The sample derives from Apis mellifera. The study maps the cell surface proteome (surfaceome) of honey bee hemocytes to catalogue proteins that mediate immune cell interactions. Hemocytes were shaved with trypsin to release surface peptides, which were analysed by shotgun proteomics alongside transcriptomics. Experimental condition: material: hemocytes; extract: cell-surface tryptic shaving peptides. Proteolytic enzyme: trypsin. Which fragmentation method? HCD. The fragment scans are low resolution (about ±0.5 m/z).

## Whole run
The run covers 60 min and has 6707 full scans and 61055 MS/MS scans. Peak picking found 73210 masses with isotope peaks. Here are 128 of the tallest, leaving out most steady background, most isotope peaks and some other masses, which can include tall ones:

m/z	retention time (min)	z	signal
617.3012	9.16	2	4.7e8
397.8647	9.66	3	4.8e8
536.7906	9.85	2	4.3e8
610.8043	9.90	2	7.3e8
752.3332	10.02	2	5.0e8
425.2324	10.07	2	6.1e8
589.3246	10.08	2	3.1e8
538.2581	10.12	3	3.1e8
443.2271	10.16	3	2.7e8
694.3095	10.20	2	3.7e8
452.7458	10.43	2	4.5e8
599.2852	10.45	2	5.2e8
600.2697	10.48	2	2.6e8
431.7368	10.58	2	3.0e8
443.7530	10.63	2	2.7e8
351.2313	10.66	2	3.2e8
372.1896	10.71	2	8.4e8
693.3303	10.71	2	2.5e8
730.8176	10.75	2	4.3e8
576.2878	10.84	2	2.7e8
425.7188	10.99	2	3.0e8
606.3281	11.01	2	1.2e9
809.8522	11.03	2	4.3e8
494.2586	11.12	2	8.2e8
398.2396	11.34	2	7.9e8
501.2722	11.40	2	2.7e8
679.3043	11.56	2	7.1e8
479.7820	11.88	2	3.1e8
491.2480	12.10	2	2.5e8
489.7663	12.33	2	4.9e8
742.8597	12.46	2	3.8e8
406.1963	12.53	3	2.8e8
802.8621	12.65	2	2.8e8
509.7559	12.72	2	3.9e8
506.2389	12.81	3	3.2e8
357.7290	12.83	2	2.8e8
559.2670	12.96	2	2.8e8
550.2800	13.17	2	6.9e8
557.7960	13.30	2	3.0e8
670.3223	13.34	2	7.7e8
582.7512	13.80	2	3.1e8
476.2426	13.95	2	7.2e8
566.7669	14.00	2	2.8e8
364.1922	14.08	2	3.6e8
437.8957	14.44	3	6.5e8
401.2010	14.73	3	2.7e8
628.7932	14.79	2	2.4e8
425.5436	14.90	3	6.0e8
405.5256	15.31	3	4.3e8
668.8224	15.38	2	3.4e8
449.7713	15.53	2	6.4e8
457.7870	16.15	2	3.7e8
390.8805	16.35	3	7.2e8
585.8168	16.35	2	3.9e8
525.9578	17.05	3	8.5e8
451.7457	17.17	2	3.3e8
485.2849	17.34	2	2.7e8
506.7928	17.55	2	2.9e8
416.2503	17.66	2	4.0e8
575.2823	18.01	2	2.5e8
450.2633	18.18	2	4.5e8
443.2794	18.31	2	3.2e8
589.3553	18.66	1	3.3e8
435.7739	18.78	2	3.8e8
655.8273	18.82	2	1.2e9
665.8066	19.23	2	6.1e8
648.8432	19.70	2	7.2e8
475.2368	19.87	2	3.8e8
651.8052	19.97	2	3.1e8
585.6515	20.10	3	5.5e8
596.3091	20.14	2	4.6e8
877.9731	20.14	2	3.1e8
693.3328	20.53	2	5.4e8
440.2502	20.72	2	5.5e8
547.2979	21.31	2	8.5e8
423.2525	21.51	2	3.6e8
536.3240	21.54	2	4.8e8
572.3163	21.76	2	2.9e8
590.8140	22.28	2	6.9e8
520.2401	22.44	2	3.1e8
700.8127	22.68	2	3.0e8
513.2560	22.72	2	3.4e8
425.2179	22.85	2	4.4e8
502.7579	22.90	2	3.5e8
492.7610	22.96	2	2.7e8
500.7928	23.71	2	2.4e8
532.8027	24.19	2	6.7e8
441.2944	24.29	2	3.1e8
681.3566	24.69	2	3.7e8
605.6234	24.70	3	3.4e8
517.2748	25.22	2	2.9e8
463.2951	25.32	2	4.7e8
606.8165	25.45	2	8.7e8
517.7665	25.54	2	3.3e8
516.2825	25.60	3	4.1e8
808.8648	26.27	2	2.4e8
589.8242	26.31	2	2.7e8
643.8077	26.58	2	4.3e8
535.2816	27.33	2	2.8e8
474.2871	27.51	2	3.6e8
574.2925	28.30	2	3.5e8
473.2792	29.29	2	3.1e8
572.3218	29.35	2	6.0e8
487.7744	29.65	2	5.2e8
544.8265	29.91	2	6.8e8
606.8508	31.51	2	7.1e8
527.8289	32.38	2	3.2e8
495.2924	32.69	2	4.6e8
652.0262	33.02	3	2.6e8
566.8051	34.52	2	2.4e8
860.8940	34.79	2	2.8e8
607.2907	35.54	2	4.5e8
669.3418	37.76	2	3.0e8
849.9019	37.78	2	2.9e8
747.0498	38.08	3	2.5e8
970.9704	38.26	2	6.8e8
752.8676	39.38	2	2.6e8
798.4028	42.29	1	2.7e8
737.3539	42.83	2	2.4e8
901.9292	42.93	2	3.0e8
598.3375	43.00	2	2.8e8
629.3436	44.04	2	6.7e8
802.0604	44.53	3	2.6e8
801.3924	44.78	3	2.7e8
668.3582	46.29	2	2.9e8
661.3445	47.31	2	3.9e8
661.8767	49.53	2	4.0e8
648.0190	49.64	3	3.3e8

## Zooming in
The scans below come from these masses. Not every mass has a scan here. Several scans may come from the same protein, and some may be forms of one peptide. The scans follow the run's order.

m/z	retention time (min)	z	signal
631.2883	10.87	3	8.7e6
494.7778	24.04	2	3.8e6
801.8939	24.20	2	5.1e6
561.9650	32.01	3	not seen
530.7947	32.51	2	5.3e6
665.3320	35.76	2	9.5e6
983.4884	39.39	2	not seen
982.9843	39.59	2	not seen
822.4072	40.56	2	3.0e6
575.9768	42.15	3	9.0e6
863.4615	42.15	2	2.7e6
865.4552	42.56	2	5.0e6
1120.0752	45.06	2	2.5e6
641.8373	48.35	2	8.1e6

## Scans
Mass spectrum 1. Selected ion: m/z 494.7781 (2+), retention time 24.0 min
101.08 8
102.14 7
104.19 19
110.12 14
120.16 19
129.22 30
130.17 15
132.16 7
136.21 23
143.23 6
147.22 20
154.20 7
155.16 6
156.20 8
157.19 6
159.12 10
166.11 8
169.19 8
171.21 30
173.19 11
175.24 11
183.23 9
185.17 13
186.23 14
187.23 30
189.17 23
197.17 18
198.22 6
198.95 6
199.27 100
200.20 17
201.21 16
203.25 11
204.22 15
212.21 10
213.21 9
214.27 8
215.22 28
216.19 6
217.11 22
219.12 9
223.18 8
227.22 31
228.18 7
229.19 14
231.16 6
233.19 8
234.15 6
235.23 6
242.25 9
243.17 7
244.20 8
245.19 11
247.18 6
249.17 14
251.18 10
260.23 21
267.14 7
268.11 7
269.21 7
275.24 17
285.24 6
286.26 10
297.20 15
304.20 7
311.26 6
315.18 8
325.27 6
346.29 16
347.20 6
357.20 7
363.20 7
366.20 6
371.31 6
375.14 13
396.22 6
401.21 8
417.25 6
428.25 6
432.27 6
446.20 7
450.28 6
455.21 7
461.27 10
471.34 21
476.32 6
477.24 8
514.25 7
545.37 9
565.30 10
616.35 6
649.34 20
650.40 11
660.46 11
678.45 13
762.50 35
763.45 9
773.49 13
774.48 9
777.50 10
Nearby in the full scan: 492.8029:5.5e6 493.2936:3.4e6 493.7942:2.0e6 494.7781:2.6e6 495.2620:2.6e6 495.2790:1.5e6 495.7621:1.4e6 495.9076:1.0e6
Annotated peaks: y1 147.22; y2 204.22; y3 275.24; y4 346.29; y5 461.27; y7 649.34; y7(2+) 325.27; y8 762.50; b2 227.22; y1-18 129.22; y2-18 186.23; y2-17 187.23; a2 199.27; imm. M 104.19; y7+i 650.40; y8+i 763.45
Possible sequences:
1) LILGMDAAGK (prob. 0.99)

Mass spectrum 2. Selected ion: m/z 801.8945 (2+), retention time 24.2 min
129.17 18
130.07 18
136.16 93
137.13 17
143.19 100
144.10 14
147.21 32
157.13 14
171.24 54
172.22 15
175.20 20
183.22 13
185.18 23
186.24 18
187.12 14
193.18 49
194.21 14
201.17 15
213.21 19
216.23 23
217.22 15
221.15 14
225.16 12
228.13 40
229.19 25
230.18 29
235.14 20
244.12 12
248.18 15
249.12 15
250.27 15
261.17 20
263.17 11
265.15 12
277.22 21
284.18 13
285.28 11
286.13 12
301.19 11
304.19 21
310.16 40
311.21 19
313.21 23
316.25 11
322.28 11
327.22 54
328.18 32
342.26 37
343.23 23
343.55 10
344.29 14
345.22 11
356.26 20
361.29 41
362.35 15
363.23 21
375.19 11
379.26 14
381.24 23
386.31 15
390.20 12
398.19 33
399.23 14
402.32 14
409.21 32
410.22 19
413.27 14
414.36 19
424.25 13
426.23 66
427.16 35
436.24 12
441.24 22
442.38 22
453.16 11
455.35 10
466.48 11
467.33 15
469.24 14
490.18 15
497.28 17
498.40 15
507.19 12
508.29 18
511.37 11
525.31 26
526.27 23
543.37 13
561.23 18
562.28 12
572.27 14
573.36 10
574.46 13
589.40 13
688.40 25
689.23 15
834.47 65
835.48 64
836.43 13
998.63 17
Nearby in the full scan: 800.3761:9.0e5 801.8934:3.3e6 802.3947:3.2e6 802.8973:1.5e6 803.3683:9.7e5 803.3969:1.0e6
Annotated peaks: y1 147.21; y2 310.16; y3 409.21; y4 508.29; y7 834.47; b2 171.24; b3 228.13; a2 143.19; a4 363.23; imm. Y 136.16
Possible sequences:
1) AVGYTNYPDNVVYK (prob. 0.99)

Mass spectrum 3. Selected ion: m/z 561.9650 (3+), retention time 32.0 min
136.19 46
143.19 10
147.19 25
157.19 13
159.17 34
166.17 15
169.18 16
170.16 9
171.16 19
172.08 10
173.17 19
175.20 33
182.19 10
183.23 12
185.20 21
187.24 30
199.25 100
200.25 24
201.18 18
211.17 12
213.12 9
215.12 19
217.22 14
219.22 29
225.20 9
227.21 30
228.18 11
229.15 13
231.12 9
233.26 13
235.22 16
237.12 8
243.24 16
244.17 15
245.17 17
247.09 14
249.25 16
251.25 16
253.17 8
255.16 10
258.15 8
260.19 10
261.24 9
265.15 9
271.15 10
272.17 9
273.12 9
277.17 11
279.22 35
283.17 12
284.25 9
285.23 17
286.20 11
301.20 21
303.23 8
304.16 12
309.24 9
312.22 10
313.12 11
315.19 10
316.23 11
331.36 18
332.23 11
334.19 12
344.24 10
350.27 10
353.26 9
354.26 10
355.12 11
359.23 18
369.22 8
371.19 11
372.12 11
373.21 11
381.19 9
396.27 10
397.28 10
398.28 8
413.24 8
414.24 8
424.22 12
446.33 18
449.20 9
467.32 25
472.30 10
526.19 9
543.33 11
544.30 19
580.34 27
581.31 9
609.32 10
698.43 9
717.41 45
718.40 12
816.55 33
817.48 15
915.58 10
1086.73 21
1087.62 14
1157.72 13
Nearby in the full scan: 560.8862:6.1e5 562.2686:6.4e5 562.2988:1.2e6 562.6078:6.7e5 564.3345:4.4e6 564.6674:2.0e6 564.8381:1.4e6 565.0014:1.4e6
Annotated peaks: y1 175.20; y2 304.16; y3 467.32; y4 580.34; y5 717.41; y6 816.55; y7 915.58; y9 1086.73; y10 1157.72; b2 227.21; b12(2+) 609.32; y1-18 157.19; a2 199.25; imm. Y 136.19; y4+i 581.31; y5+i 718.40; y6+i 817.48; y9+i 1087.62
Possible sequences:
1) LLGDQAGNVVHLYER (prob. 0.99)

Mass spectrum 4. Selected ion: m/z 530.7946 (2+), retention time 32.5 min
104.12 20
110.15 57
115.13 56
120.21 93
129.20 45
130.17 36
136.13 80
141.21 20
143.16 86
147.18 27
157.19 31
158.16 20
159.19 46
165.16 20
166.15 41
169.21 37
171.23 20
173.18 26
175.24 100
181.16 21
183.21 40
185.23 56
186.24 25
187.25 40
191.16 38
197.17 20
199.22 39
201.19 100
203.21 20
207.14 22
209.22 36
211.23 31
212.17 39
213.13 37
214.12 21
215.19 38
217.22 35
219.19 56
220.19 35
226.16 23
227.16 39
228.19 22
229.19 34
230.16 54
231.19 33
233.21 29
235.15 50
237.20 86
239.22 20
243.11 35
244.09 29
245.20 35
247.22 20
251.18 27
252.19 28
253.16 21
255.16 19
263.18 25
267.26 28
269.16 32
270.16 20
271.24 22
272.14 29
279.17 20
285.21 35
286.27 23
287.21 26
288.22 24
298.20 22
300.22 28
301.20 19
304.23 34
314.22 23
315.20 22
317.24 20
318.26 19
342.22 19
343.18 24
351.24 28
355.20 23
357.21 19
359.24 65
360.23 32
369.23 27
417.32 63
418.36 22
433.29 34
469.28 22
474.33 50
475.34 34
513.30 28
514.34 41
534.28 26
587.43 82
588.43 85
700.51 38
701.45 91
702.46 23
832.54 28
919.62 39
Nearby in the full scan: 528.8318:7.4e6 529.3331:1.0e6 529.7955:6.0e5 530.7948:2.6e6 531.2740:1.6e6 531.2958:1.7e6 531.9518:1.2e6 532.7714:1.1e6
Annotated peaks: y1 175.24; y3 359.24; y5 587.43; y6 700.51; b2 143.16; b3 230.16; y1-18 157.19; y2-17 271.24; b3-18 212.17; b4-18 343.18; a2 115.13; y4 or b5 474.33; imm. M 104.12
Possible sequences:
1) AASMLIDAIR (prob. 0.99)

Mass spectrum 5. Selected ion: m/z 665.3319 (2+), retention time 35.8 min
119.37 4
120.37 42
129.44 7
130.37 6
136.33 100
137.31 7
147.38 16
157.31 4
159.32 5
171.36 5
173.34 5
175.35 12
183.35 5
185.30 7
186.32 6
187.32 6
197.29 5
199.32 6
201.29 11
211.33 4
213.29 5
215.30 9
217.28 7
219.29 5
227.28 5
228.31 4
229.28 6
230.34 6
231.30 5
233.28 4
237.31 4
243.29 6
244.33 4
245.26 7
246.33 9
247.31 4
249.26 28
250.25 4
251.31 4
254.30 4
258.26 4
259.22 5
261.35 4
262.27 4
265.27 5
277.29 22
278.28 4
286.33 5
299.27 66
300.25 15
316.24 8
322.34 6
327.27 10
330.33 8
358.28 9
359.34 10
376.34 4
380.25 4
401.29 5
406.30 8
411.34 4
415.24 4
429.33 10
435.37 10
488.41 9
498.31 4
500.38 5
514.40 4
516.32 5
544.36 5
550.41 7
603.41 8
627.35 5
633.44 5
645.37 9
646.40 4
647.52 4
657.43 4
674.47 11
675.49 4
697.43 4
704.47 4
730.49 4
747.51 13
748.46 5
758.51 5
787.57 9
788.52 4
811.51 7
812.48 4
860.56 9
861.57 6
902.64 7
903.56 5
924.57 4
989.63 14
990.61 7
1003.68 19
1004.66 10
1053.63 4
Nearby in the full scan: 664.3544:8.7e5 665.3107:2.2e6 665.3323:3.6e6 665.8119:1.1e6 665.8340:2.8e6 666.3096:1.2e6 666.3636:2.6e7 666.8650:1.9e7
Annotated peaks: y1 147.38; y2 246.33; y3 359.34; y4 488.41; y5 603.41; y6 674.47; y7 787.57; y8 902.64; y9 1003.68; b2 327.27; y2-17 229.28; a2 299.27; y6+i 675.49; y7+i 788.52; y8+i 903.56; y9+i 1004.66
Possible sequences:
1) YYTDLADELVK (prob. 0.99)

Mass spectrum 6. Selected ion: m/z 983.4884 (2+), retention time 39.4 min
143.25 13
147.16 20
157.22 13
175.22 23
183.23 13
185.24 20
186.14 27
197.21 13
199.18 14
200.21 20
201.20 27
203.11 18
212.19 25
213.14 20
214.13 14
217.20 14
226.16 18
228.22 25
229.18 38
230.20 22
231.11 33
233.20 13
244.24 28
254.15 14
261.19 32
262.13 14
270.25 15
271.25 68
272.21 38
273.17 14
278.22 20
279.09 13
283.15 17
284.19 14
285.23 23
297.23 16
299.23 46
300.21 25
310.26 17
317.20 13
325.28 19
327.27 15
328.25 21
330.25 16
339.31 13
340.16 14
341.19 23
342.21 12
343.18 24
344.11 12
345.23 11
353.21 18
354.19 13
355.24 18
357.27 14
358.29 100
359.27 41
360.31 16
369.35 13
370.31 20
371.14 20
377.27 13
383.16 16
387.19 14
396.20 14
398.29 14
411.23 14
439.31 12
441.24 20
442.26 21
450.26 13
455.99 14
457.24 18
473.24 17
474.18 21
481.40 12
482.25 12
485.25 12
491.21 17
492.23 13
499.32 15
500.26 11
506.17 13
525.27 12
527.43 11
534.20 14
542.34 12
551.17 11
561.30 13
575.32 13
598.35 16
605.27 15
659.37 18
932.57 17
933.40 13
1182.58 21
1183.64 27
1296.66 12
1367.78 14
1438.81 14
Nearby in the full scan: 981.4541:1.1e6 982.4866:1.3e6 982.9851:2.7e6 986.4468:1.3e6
Annotated peaks: y1 147.16; y2 261.19; y3 358.29; y4 473.24; y6 659.37; y9 932.57; y11 1182.58; b3 186.14; b4 299.23; b5 398.29; b6 527.43; b7 598.35; y3-17 341.19; y5-18 542.34; a4 271.25; a5 370.31; a6 499.32
Possible sequences:
1) AGGIVEAAISYTGDVSDPNK picked at isotope +2 (prob. 0.85)
2) AGGIVEAAISYTGDVSDPN(+0.98)K picked at isotope +1 (prob. 0.15)
Deamidation and a 13C precursor both add about 1 Da.

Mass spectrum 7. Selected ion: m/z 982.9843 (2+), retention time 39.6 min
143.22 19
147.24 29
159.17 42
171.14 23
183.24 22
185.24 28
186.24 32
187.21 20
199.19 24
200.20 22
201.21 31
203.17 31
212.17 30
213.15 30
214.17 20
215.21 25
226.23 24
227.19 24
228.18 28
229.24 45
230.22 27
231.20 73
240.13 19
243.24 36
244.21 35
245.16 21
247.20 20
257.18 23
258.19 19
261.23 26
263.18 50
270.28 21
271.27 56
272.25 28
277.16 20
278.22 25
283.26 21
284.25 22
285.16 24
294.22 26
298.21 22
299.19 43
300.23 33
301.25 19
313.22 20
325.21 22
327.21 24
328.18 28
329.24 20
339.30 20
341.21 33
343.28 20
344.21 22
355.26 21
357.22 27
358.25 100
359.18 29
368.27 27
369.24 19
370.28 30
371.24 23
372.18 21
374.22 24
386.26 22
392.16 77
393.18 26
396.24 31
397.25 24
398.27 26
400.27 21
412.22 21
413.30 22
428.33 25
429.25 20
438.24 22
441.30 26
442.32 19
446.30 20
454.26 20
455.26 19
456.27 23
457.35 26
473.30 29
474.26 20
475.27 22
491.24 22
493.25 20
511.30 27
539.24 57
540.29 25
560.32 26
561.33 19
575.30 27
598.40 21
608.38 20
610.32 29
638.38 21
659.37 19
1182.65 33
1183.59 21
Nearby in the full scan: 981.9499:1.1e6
Annotated peaks: y1 147.24; y2 261.23; y3 358.25; y4 473.30; y5 560.32; y6 659.37; y11 1182.65; b3 186.24; b4 299.19; b5 398.27; b7 598.40; y2-18 243.24; y4-17 456.27; a4 271.27; a5 370.28; y3+i 359.18; y11+i 1183.59
Possible sequences:
1) AGGIVEAAISYTGDVSDPNK picked at isotope +1 (prob. 0.99)

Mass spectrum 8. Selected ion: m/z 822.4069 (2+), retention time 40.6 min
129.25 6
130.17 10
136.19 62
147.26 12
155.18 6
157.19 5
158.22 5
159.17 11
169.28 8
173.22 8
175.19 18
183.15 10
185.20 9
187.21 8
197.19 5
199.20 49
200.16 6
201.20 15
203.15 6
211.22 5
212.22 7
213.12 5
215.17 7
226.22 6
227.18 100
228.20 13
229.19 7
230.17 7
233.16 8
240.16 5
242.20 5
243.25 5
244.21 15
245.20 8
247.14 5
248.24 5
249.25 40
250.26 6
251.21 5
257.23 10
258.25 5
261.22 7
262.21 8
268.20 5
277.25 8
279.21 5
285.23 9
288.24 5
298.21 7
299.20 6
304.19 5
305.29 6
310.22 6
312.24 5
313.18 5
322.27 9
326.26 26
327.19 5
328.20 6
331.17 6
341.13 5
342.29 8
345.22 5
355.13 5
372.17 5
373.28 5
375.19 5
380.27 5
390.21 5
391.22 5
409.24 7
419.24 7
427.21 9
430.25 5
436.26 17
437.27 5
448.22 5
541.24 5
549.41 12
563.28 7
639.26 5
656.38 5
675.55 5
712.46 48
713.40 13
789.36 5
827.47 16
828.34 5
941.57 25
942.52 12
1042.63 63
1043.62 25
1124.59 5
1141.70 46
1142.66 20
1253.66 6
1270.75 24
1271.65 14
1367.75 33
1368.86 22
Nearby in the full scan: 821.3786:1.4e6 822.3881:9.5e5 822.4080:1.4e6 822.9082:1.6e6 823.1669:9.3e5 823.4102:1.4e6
Annotated peaks: y1 175.19; y2 322.27; y3 436.26; y4 549.41; y5 712.46; y6 827.47; y7 941.57; y8 1042.63; y9 1141.70; y10 1270.75; y11 1367.75; b2 277.25; y1-18 157.19; y2-18 304.19; y2-17 305.29; y3-17 419.24; y9-17 1124.59; y10-17 1253.66; a2 249.25; imm. Y 136.19; y3+i 437.27; y5+i 713.40; y6+i 828.34; y7+i 942.52; y8+i 1043.62; y9+i 1142.66; y10+i 1271.65; y11+i 1368.86
Possible sequences:
1) LYPEVTNDYLNFR (prob. 0.99)

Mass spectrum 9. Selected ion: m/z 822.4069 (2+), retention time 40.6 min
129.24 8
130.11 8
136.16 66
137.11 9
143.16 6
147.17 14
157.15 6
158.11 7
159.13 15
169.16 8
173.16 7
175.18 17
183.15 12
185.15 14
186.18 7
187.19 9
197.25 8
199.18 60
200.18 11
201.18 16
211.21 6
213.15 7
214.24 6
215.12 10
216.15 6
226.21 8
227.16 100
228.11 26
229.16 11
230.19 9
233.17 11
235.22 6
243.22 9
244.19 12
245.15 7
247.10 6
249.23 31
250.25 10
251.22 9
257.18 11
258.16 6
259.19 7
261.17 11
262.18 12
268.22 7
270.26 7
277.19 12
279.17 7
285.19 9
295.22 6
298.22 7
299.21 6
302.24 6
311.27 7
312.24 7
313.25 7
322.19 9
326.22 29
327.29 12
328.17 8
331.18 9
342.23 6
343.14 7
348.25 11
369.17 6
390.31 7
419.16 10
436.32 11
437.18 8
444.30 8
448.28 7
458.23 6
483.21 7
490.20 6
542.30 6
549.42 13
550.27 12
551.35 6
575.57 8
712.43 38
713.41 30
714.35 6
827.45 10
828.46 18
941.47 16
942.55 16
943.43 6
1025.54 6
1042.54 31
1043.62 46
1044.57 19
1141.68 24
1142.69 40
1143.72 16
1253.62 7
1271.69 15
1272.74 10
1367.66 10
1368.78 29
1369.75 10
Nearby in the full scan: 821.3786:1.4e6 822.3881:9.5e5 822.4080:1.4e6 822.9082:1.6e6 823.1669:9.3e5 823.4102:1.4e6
The same precursor as scan 8 and at about the same time. Recurring here: scan 8's y3, y4, y5, y6, y7, y8, y9 and y11.
Annotated peaks: y1 175.18; y2 322.19; y3 436.32; y4 549.42; y5 712.43; y6 827.45; y7 941.47; y8 1042.54; y9 1141.68; y11 1367.66; b2 277.19; y1-18 157.15; y1-17 158.11; y3-17 419.16; y8-17 1025.54; y10-17 1253.62; b2-18 259.19; a2 249.23; imm. Y 136.16
Possible sequences:
1) LYPEVTNDYLNFR (prob. 0.99)

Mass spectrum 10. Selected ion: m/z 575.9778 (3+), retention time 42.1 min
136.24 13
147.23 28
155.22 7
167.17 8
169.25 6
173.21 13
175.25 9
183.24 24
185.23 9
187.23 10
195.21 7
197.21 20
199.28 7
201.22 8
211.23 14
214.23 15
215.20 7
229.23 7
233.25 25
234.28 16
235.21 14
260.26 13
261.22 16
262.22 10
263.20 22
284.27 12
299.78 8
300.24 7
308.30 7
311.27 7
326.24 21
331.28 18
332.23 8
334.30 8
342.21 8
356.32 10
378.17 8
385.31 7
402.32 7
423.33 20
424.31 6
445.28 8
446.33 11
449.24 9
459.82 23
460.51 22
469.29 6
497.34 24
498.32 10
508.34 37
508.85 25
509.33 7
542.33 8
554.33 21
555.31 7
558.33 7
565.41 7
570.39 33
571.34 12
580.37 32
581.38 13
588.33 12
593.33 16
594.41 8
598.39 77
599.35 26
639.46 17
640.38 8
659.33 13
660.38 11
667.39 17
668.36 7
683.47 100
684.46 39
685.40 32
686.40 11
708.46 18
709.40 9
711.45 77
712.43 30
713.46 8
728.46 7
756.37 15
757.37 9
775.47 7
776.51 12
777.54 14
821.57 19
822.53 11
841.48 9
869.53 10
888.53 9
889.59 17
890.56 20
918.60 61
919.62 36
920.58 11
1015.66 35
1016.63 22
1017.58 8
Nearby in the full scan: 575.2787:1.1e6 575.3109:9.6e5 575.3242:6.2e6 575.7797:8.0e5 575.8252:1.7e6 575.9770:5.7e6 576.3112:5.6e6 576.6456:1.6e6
Annotated peaks: y1 147.23; y2 260.26; y3 331.28; y4 446.33; y5 593.33; y6 708.46; y7 821.57; y8 918.60; y8(2+) 459.82; y9 1015.66; y9(2+) 508.34; b2 214.23; b3 311.27; b5 497.34; b6 598.39; b6(2+) 299.78; b7 711.45; b7(2+) 356.32; b2-17 197.21; b6-18 580.37; a7 683.47; precursor-18(3+) 570.39; b5+i 498.32; y5+i 594.41; b6+i 599.35; y6+i 709.40; b7+i 712.43; y7+i 822.53; y8+i 919.62; y9+i 1016.63
Possible sequences:
1) GRPGETLPPLDFDALK (prob. 0.99)

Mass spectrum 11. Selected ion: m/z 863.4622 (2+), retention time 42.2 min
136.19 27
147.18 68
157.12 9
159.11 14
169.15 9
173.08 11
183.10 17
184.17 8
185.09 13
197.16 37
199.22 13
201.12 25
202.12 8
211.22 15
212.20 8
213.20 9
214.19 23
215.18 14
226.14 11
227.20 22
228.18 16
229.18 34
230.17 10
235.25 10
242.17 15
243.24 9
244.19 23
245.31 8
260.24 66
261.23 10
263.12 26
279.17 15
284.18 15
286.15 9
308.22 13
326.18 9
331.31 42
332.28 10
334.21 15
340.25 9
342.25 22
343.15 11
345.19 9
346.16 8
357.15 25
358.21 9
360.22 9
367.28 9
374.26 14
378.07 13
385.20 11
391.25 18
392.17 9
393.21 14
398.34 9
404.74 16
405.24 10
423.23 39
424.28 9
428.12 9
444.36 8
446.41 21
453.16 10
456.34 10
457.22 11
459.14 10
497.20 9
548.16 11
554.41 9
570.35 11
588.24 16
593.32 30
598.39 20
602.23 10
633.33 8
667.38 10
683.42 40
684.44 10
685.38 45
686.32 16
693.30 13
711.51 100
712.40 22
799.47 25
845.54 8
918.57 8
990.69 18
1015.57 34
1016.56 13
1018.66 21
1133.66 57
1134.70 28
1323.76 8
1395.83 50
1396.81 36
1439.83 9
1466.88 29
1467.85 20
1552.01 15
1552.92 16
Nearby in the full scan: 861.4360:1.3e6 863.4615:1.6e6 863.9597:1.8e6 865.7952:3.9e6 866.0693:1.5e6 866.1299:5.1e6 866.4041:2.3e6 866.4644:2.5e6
The same neutral mass as scan 10, at another charge and at about the same time. Recurring here: scan 10's b7, y1, y2, y3, y4, y5, y8 and y9.
Annotated peaks: y1 147.18; y2 260.24; y3 331.31; y4 446.41; y5 593.32; y8 918.57; y9 1015.57; b2 214.19; b5 497.20; b6 598.39; b7 711.51; b10 1018.66; b11 1133.66; b13 1395.83; b14 1466.88; b2-17 197.16; a4 340.25; a6 570.35; a7 683.42; b7+i 712.40; y9+i 1016.56; b11+i 1134.70; b13+i 1396.81; b14+i 1467.85
Possible sequences:
1) GRPGETLPPLDFDALK (prob. 0.99)

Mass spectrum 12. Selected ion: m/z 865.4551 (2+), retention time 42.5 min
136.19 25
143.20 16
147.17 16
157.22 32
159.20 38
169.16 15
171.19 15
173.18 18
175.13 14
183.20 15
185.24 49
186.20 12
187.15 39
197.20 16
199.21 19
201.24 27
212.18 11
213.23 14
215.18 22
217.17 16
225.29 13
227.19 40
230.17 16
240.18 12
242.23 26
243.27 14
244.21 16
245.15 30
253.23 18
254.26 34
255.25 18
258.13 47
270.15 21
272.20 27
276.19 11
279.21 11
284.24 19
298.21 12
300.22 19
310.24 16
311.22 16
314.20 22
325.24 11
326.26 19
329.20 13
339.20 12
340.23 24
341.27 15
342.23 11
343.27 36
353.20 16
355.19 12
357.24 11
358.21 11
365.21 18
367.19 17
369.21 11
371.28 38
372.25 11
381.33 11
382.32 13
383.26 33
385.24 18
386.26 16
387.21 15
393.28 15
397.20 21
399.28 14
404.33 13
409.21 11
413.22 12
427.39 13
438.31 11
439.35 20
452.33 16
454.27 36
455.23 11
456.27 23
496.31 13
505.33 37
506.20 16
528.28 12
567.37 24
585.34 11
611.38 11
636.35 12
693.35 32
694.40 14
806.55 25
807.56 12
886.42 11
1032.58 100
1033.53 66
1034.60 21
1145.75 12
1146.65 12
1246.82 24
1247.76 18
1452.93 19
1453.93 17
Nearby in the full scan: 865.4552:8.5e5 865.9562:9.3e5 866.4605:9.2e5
Annotated peaks: y1 147.17; y2 276.19; y3 404.33; y4 505.33; y5 636.35; y6 693.35; y7 806.55; y9 1032.58; y10 1145.75; y11 1246.82; b2 185.24; b3 314.20; b4 371.28; b6 585.34; b4-18 353.20; b6-18 567.37; a2 157.22; a4 343.27; a5 456.27; b4+i 372.25; y4+i 506.20; y6+i 694.40; y7+i 807.56; y9+i 1033.53; y11+i 1247.76
Possible sequences:
1) IAEGITLPELGMTQEK (prob. 0.99)

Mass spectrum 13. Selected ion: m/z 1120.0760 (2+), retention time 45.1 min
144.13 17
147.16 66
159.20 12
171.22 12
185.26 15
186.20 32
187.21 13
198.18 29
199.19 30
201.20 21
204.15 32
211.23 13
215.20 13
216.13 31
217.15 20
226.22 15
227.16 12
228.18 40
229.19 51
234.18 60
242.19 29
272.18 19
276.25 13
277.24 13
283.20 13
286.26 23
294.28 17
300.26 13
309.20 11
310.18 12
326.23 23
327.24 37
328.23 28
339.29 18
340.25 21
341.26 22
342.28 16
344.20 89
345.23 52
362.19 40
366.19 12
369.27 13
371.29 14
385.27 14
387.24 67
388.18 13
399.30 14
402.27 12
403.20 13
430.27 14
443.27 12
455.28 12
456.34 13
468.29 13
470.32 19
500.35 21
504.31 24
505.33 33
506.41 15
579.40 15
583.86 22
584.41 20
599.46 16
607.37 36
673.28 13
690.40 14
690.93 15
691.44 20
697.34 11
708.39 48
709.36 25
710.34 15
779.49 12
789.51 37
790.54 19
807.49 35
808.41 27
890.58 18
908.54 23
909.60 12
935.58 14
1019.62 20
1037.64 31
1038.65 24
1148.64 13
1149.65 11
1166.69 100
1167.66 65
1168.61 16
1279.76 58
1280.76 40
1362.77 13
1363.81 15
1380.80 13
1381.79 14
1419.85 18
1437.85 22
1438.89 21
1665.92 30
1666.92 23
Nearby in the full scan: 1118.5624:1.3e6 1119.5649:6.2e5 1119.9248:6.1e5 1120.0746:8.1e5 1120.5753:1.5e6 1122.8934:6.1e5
Annotated peaks: y1 147.16; y2 234.18; y3 362.19; b2 242.19; b3 341.26; b4 470.32; b5 607.37; b6 708.39; b7 807.49; b8 908.54; b9 1037.64; b10 1166.69; b11 1279.76; b12 1380.80; b13 1437.85; b15 1665.92; y2-18 216.13; y3-18 344.20; y4-18 443.27; b6-18 690.40; b6-17 691.44; b7-18 789.51; b8-18 890.58; b9-18 1019.62; b10-18 1148.64; b12-18 1362.77; b12-17 1363.81; b13-18 1419.85; a5 579.40; a7 779.49; b6+i 709.36; b8+i 909.60; b9+i 1038.65; b10+i 1167.66; b11+i 1280.76; b12+i 1381.79; b13+i 1438.89; b15+i 1666.92
Possible sequences:
1) LQVEHTVTEEITGIDLVQSQ (prob. 0.99)

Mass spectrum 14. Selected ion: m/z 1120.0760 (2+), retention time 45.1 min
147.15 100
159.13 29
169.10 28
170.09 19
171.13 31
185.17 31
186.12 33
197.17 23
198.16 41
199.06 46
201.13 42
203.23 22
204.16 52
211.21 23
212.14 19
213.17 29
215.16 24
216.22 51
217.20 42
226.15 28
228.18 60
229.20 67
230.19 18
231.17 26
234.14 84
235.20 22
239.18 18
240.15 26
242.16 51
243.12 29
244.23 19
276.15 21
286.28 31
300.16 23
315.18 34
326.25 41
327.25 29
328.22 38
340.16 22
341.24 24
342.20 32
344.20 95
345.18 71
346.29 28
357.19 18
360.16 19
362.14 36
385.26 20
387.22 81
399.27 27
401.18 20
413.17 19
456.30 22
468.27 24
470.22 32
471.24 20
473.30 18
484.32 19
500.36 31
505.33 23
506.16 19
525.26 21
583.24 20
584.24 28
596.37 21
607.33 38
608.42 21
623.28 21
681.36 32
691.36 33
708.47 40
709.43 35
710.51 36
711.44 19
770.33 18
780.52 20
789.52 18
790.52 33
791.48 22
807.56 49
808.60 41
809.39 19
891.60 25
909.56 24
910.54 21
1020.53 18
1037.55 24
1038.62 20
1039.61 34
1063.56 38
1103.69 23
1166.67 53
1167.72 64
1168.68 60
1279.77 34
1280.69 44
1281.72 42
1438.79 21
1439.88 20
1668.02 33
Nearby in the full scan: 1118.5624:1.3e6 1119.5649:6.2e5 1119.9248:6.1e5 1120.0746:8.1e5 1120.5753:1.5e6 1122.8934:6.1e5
Same precursor as scan 13 and at about the same time. Recurring here: that scan's b6, b7, b9, b10, b11, y1, y2 and y3.
Annotated peaks: y1 147.15; y2 234.14; y3 362.14; y19(2+) 1063.56; b2 242.16; b3 341.24; b4 470.22; b5 607.33; b6 708.47; b7 807.56; b9 1037.55; b10 1166.67; b11 1279.77; b6-17 691.36; b7-18 789.52; b7-17 790.52; b8-17 891.60; b9-17 1020.53
Possible sequences:
1) LQVEHTVTEEITGIDLVQSQ (prob. 0.99)

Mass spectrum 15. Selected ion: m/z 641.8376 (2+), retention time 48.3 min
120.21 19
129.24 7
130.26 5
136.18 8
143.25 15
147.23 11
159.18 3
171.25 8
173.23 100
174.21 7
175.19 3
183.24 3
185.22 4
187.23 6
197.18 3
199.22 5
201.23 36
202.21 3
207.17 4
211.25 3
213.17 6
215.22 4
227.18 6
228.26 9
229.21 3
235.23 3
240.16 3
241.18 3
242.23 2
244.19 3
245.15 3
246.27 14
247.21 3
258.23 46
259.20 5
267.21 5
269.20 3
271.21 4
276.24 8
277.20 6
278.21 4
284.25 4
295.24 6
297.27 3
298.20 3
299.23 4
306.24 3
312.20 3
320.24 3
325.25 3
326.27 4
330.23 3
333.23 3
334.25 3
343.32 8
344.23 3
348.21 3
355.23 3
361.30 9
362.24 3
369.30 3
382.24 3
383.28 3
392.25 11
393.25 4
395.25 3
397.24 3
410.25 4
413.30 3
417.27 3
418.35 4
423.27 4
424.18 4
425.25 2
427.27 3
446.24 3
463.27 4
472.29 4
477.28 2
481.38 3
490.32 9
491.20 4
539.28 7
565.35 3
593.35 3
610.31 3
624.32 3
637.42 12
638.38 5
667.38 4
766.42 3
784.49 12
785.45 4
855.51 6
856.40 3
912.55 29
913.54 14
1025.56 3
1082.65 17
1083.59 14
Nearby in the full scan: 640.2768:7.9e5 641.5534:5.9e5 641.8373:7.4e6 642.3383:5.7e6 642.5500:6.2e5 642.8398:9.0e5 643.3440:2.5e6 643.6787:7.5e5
Annotated peaks: y1 147.23; y2 246.27; y3 361.30; y4 490.32; y5 637.42; y6 784.49; y7 855.51; y8 912.55; y9 1025.56; y10 1082.65; b2 201.23; b3 258.23; y2-18 228.26; y4-18 472.29; b2-18 183.24; b3-18 240.16; b5-18 410.25; b6-18 481.38; a2 173.23; imm. F 120.21; y3+i 362.24; y4+i 491.20; y5+i 638.38; y6+i 785.45; y7+i 856.40; y8+i 913.54; y10+i 1083.59
Possible sequences:
1) SLGLGAFFEDVK (prob. 0.99)

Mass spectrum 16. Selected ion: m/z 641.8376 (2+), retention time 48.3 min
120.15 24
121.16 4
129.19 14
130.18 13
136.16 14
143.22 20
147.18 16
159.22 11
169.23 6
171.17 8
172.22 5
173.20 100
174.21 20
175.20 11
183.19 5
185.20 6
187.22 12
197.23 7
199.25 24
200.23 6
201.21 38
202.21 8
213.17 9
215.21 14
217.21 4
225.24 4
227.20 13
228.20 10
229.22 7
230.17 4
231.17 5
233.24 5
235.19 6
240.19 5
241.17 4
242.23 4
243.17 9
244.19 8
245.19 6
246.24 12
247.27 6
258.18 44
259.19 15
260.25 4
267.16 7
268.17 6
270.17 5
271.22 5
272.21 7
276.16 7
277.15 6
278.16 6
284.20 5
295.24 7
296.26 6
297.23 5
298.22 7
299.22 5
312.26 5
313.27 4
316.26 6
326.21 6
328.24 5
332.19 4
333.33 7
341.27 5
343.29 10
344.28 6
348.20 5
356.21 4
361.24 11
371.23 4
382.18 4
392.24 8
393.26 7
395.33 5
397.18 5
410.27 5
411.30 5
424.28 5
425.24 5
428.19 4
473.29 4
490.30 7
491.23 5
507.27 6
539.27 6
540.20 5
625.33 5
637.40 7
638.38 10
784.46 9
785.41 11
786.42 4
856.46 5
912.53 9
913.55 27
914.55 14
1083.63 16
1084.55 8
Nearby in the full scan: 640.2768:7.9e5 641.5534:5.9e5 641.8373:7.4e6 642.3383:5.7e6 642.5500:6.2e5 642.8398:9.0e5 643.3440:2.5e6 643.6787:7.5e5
The same precursor as scan 15 and at about the same time. Shared peaks include scan 15's b3, y1, y2, y3, y4, y5, y6 and y8.
Annotated peaks: y1 147.18; y2 246.24; y3 361.24; y4 490.30; y5 637.40; y6 784.46; y8 912.53; b2 201.21; b3 258.18; b4 371.23; y1-18 129.19; y4-17 473.29; b2-18 183.19; b3-18 240.19; b5-18 410.27; a2 173.20; a4 or y3-18 343.29; imm. F 120.15
Possible sequences:
1) SLGLGAFFEDVK (prob. 0.99)

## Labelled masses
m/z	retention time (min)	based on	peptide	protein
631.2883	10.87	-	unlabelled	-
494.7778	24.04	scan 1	LILGMDAAGK	Pyruvate carboxylase (A0A7M7H120)
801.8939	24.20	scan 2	AVGYTNYPDNVVYK	Pyruvate carboxylase (A0A7M7H120)
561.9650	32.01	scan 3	LLGDQAGNVVHLYER	Pyruvate carboxylase (A0A7M7H120)
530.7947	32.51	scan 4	AASMLIDAIR	Pyruvate carboxylase (A0A7M7H120)
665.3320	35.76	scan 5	YYTDLADELVK	Pyruvate carboxylase (A0A7M7H120)
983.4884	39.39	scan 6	AGGIVEAAISYTGDVSDPNK picked at isotope +2	Pyruvate carboxylase (A0A7M7H120)
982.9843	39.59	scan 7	AGGIVEAAISYTGDVSDPNK picked at isotope +1	Pyruvate carboxylase (A0A7M7H120)
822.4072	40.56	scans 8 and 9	LYPEVTNDYLNFR	Pyruvate carboxylase (A0A7M7H120)
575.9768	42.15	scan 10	GRPGETLPPLDFDALK	Pyruvate carboxylase (A0A7M7H120)
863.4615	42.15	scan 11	GRPGETLPPLDFDALK	Pyruvate carboxylase (A0A7M7H120)
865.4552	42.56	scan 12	IAEGITLPELGMTQEK	Pyruvate carboxylase (A0A7M7H120)
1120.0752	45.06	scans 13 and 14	LQVEHTVTEEITGIDLVQSQ	Pyruvate carboxylase (A0A7M7H120)
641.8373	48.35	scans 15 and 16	SLGLGAFFEDVK	Pyruvate carboxylase (A0A7M7H120)

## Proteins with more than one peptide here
- Scans 1, 2, 3, 4, 5, 6, 7, 8, 9, 10, 11, 12, 13, 14, 15 and 16: 11 peptides of Pyruvate carboxylase (412876, A0A7M7H120). These scans cover residues 248-262, 328-347, 350-365, 666-679, 704-733, 740-750, 769-778, 898-909, 994-1009 and 1029-1041 of its 1196 residues.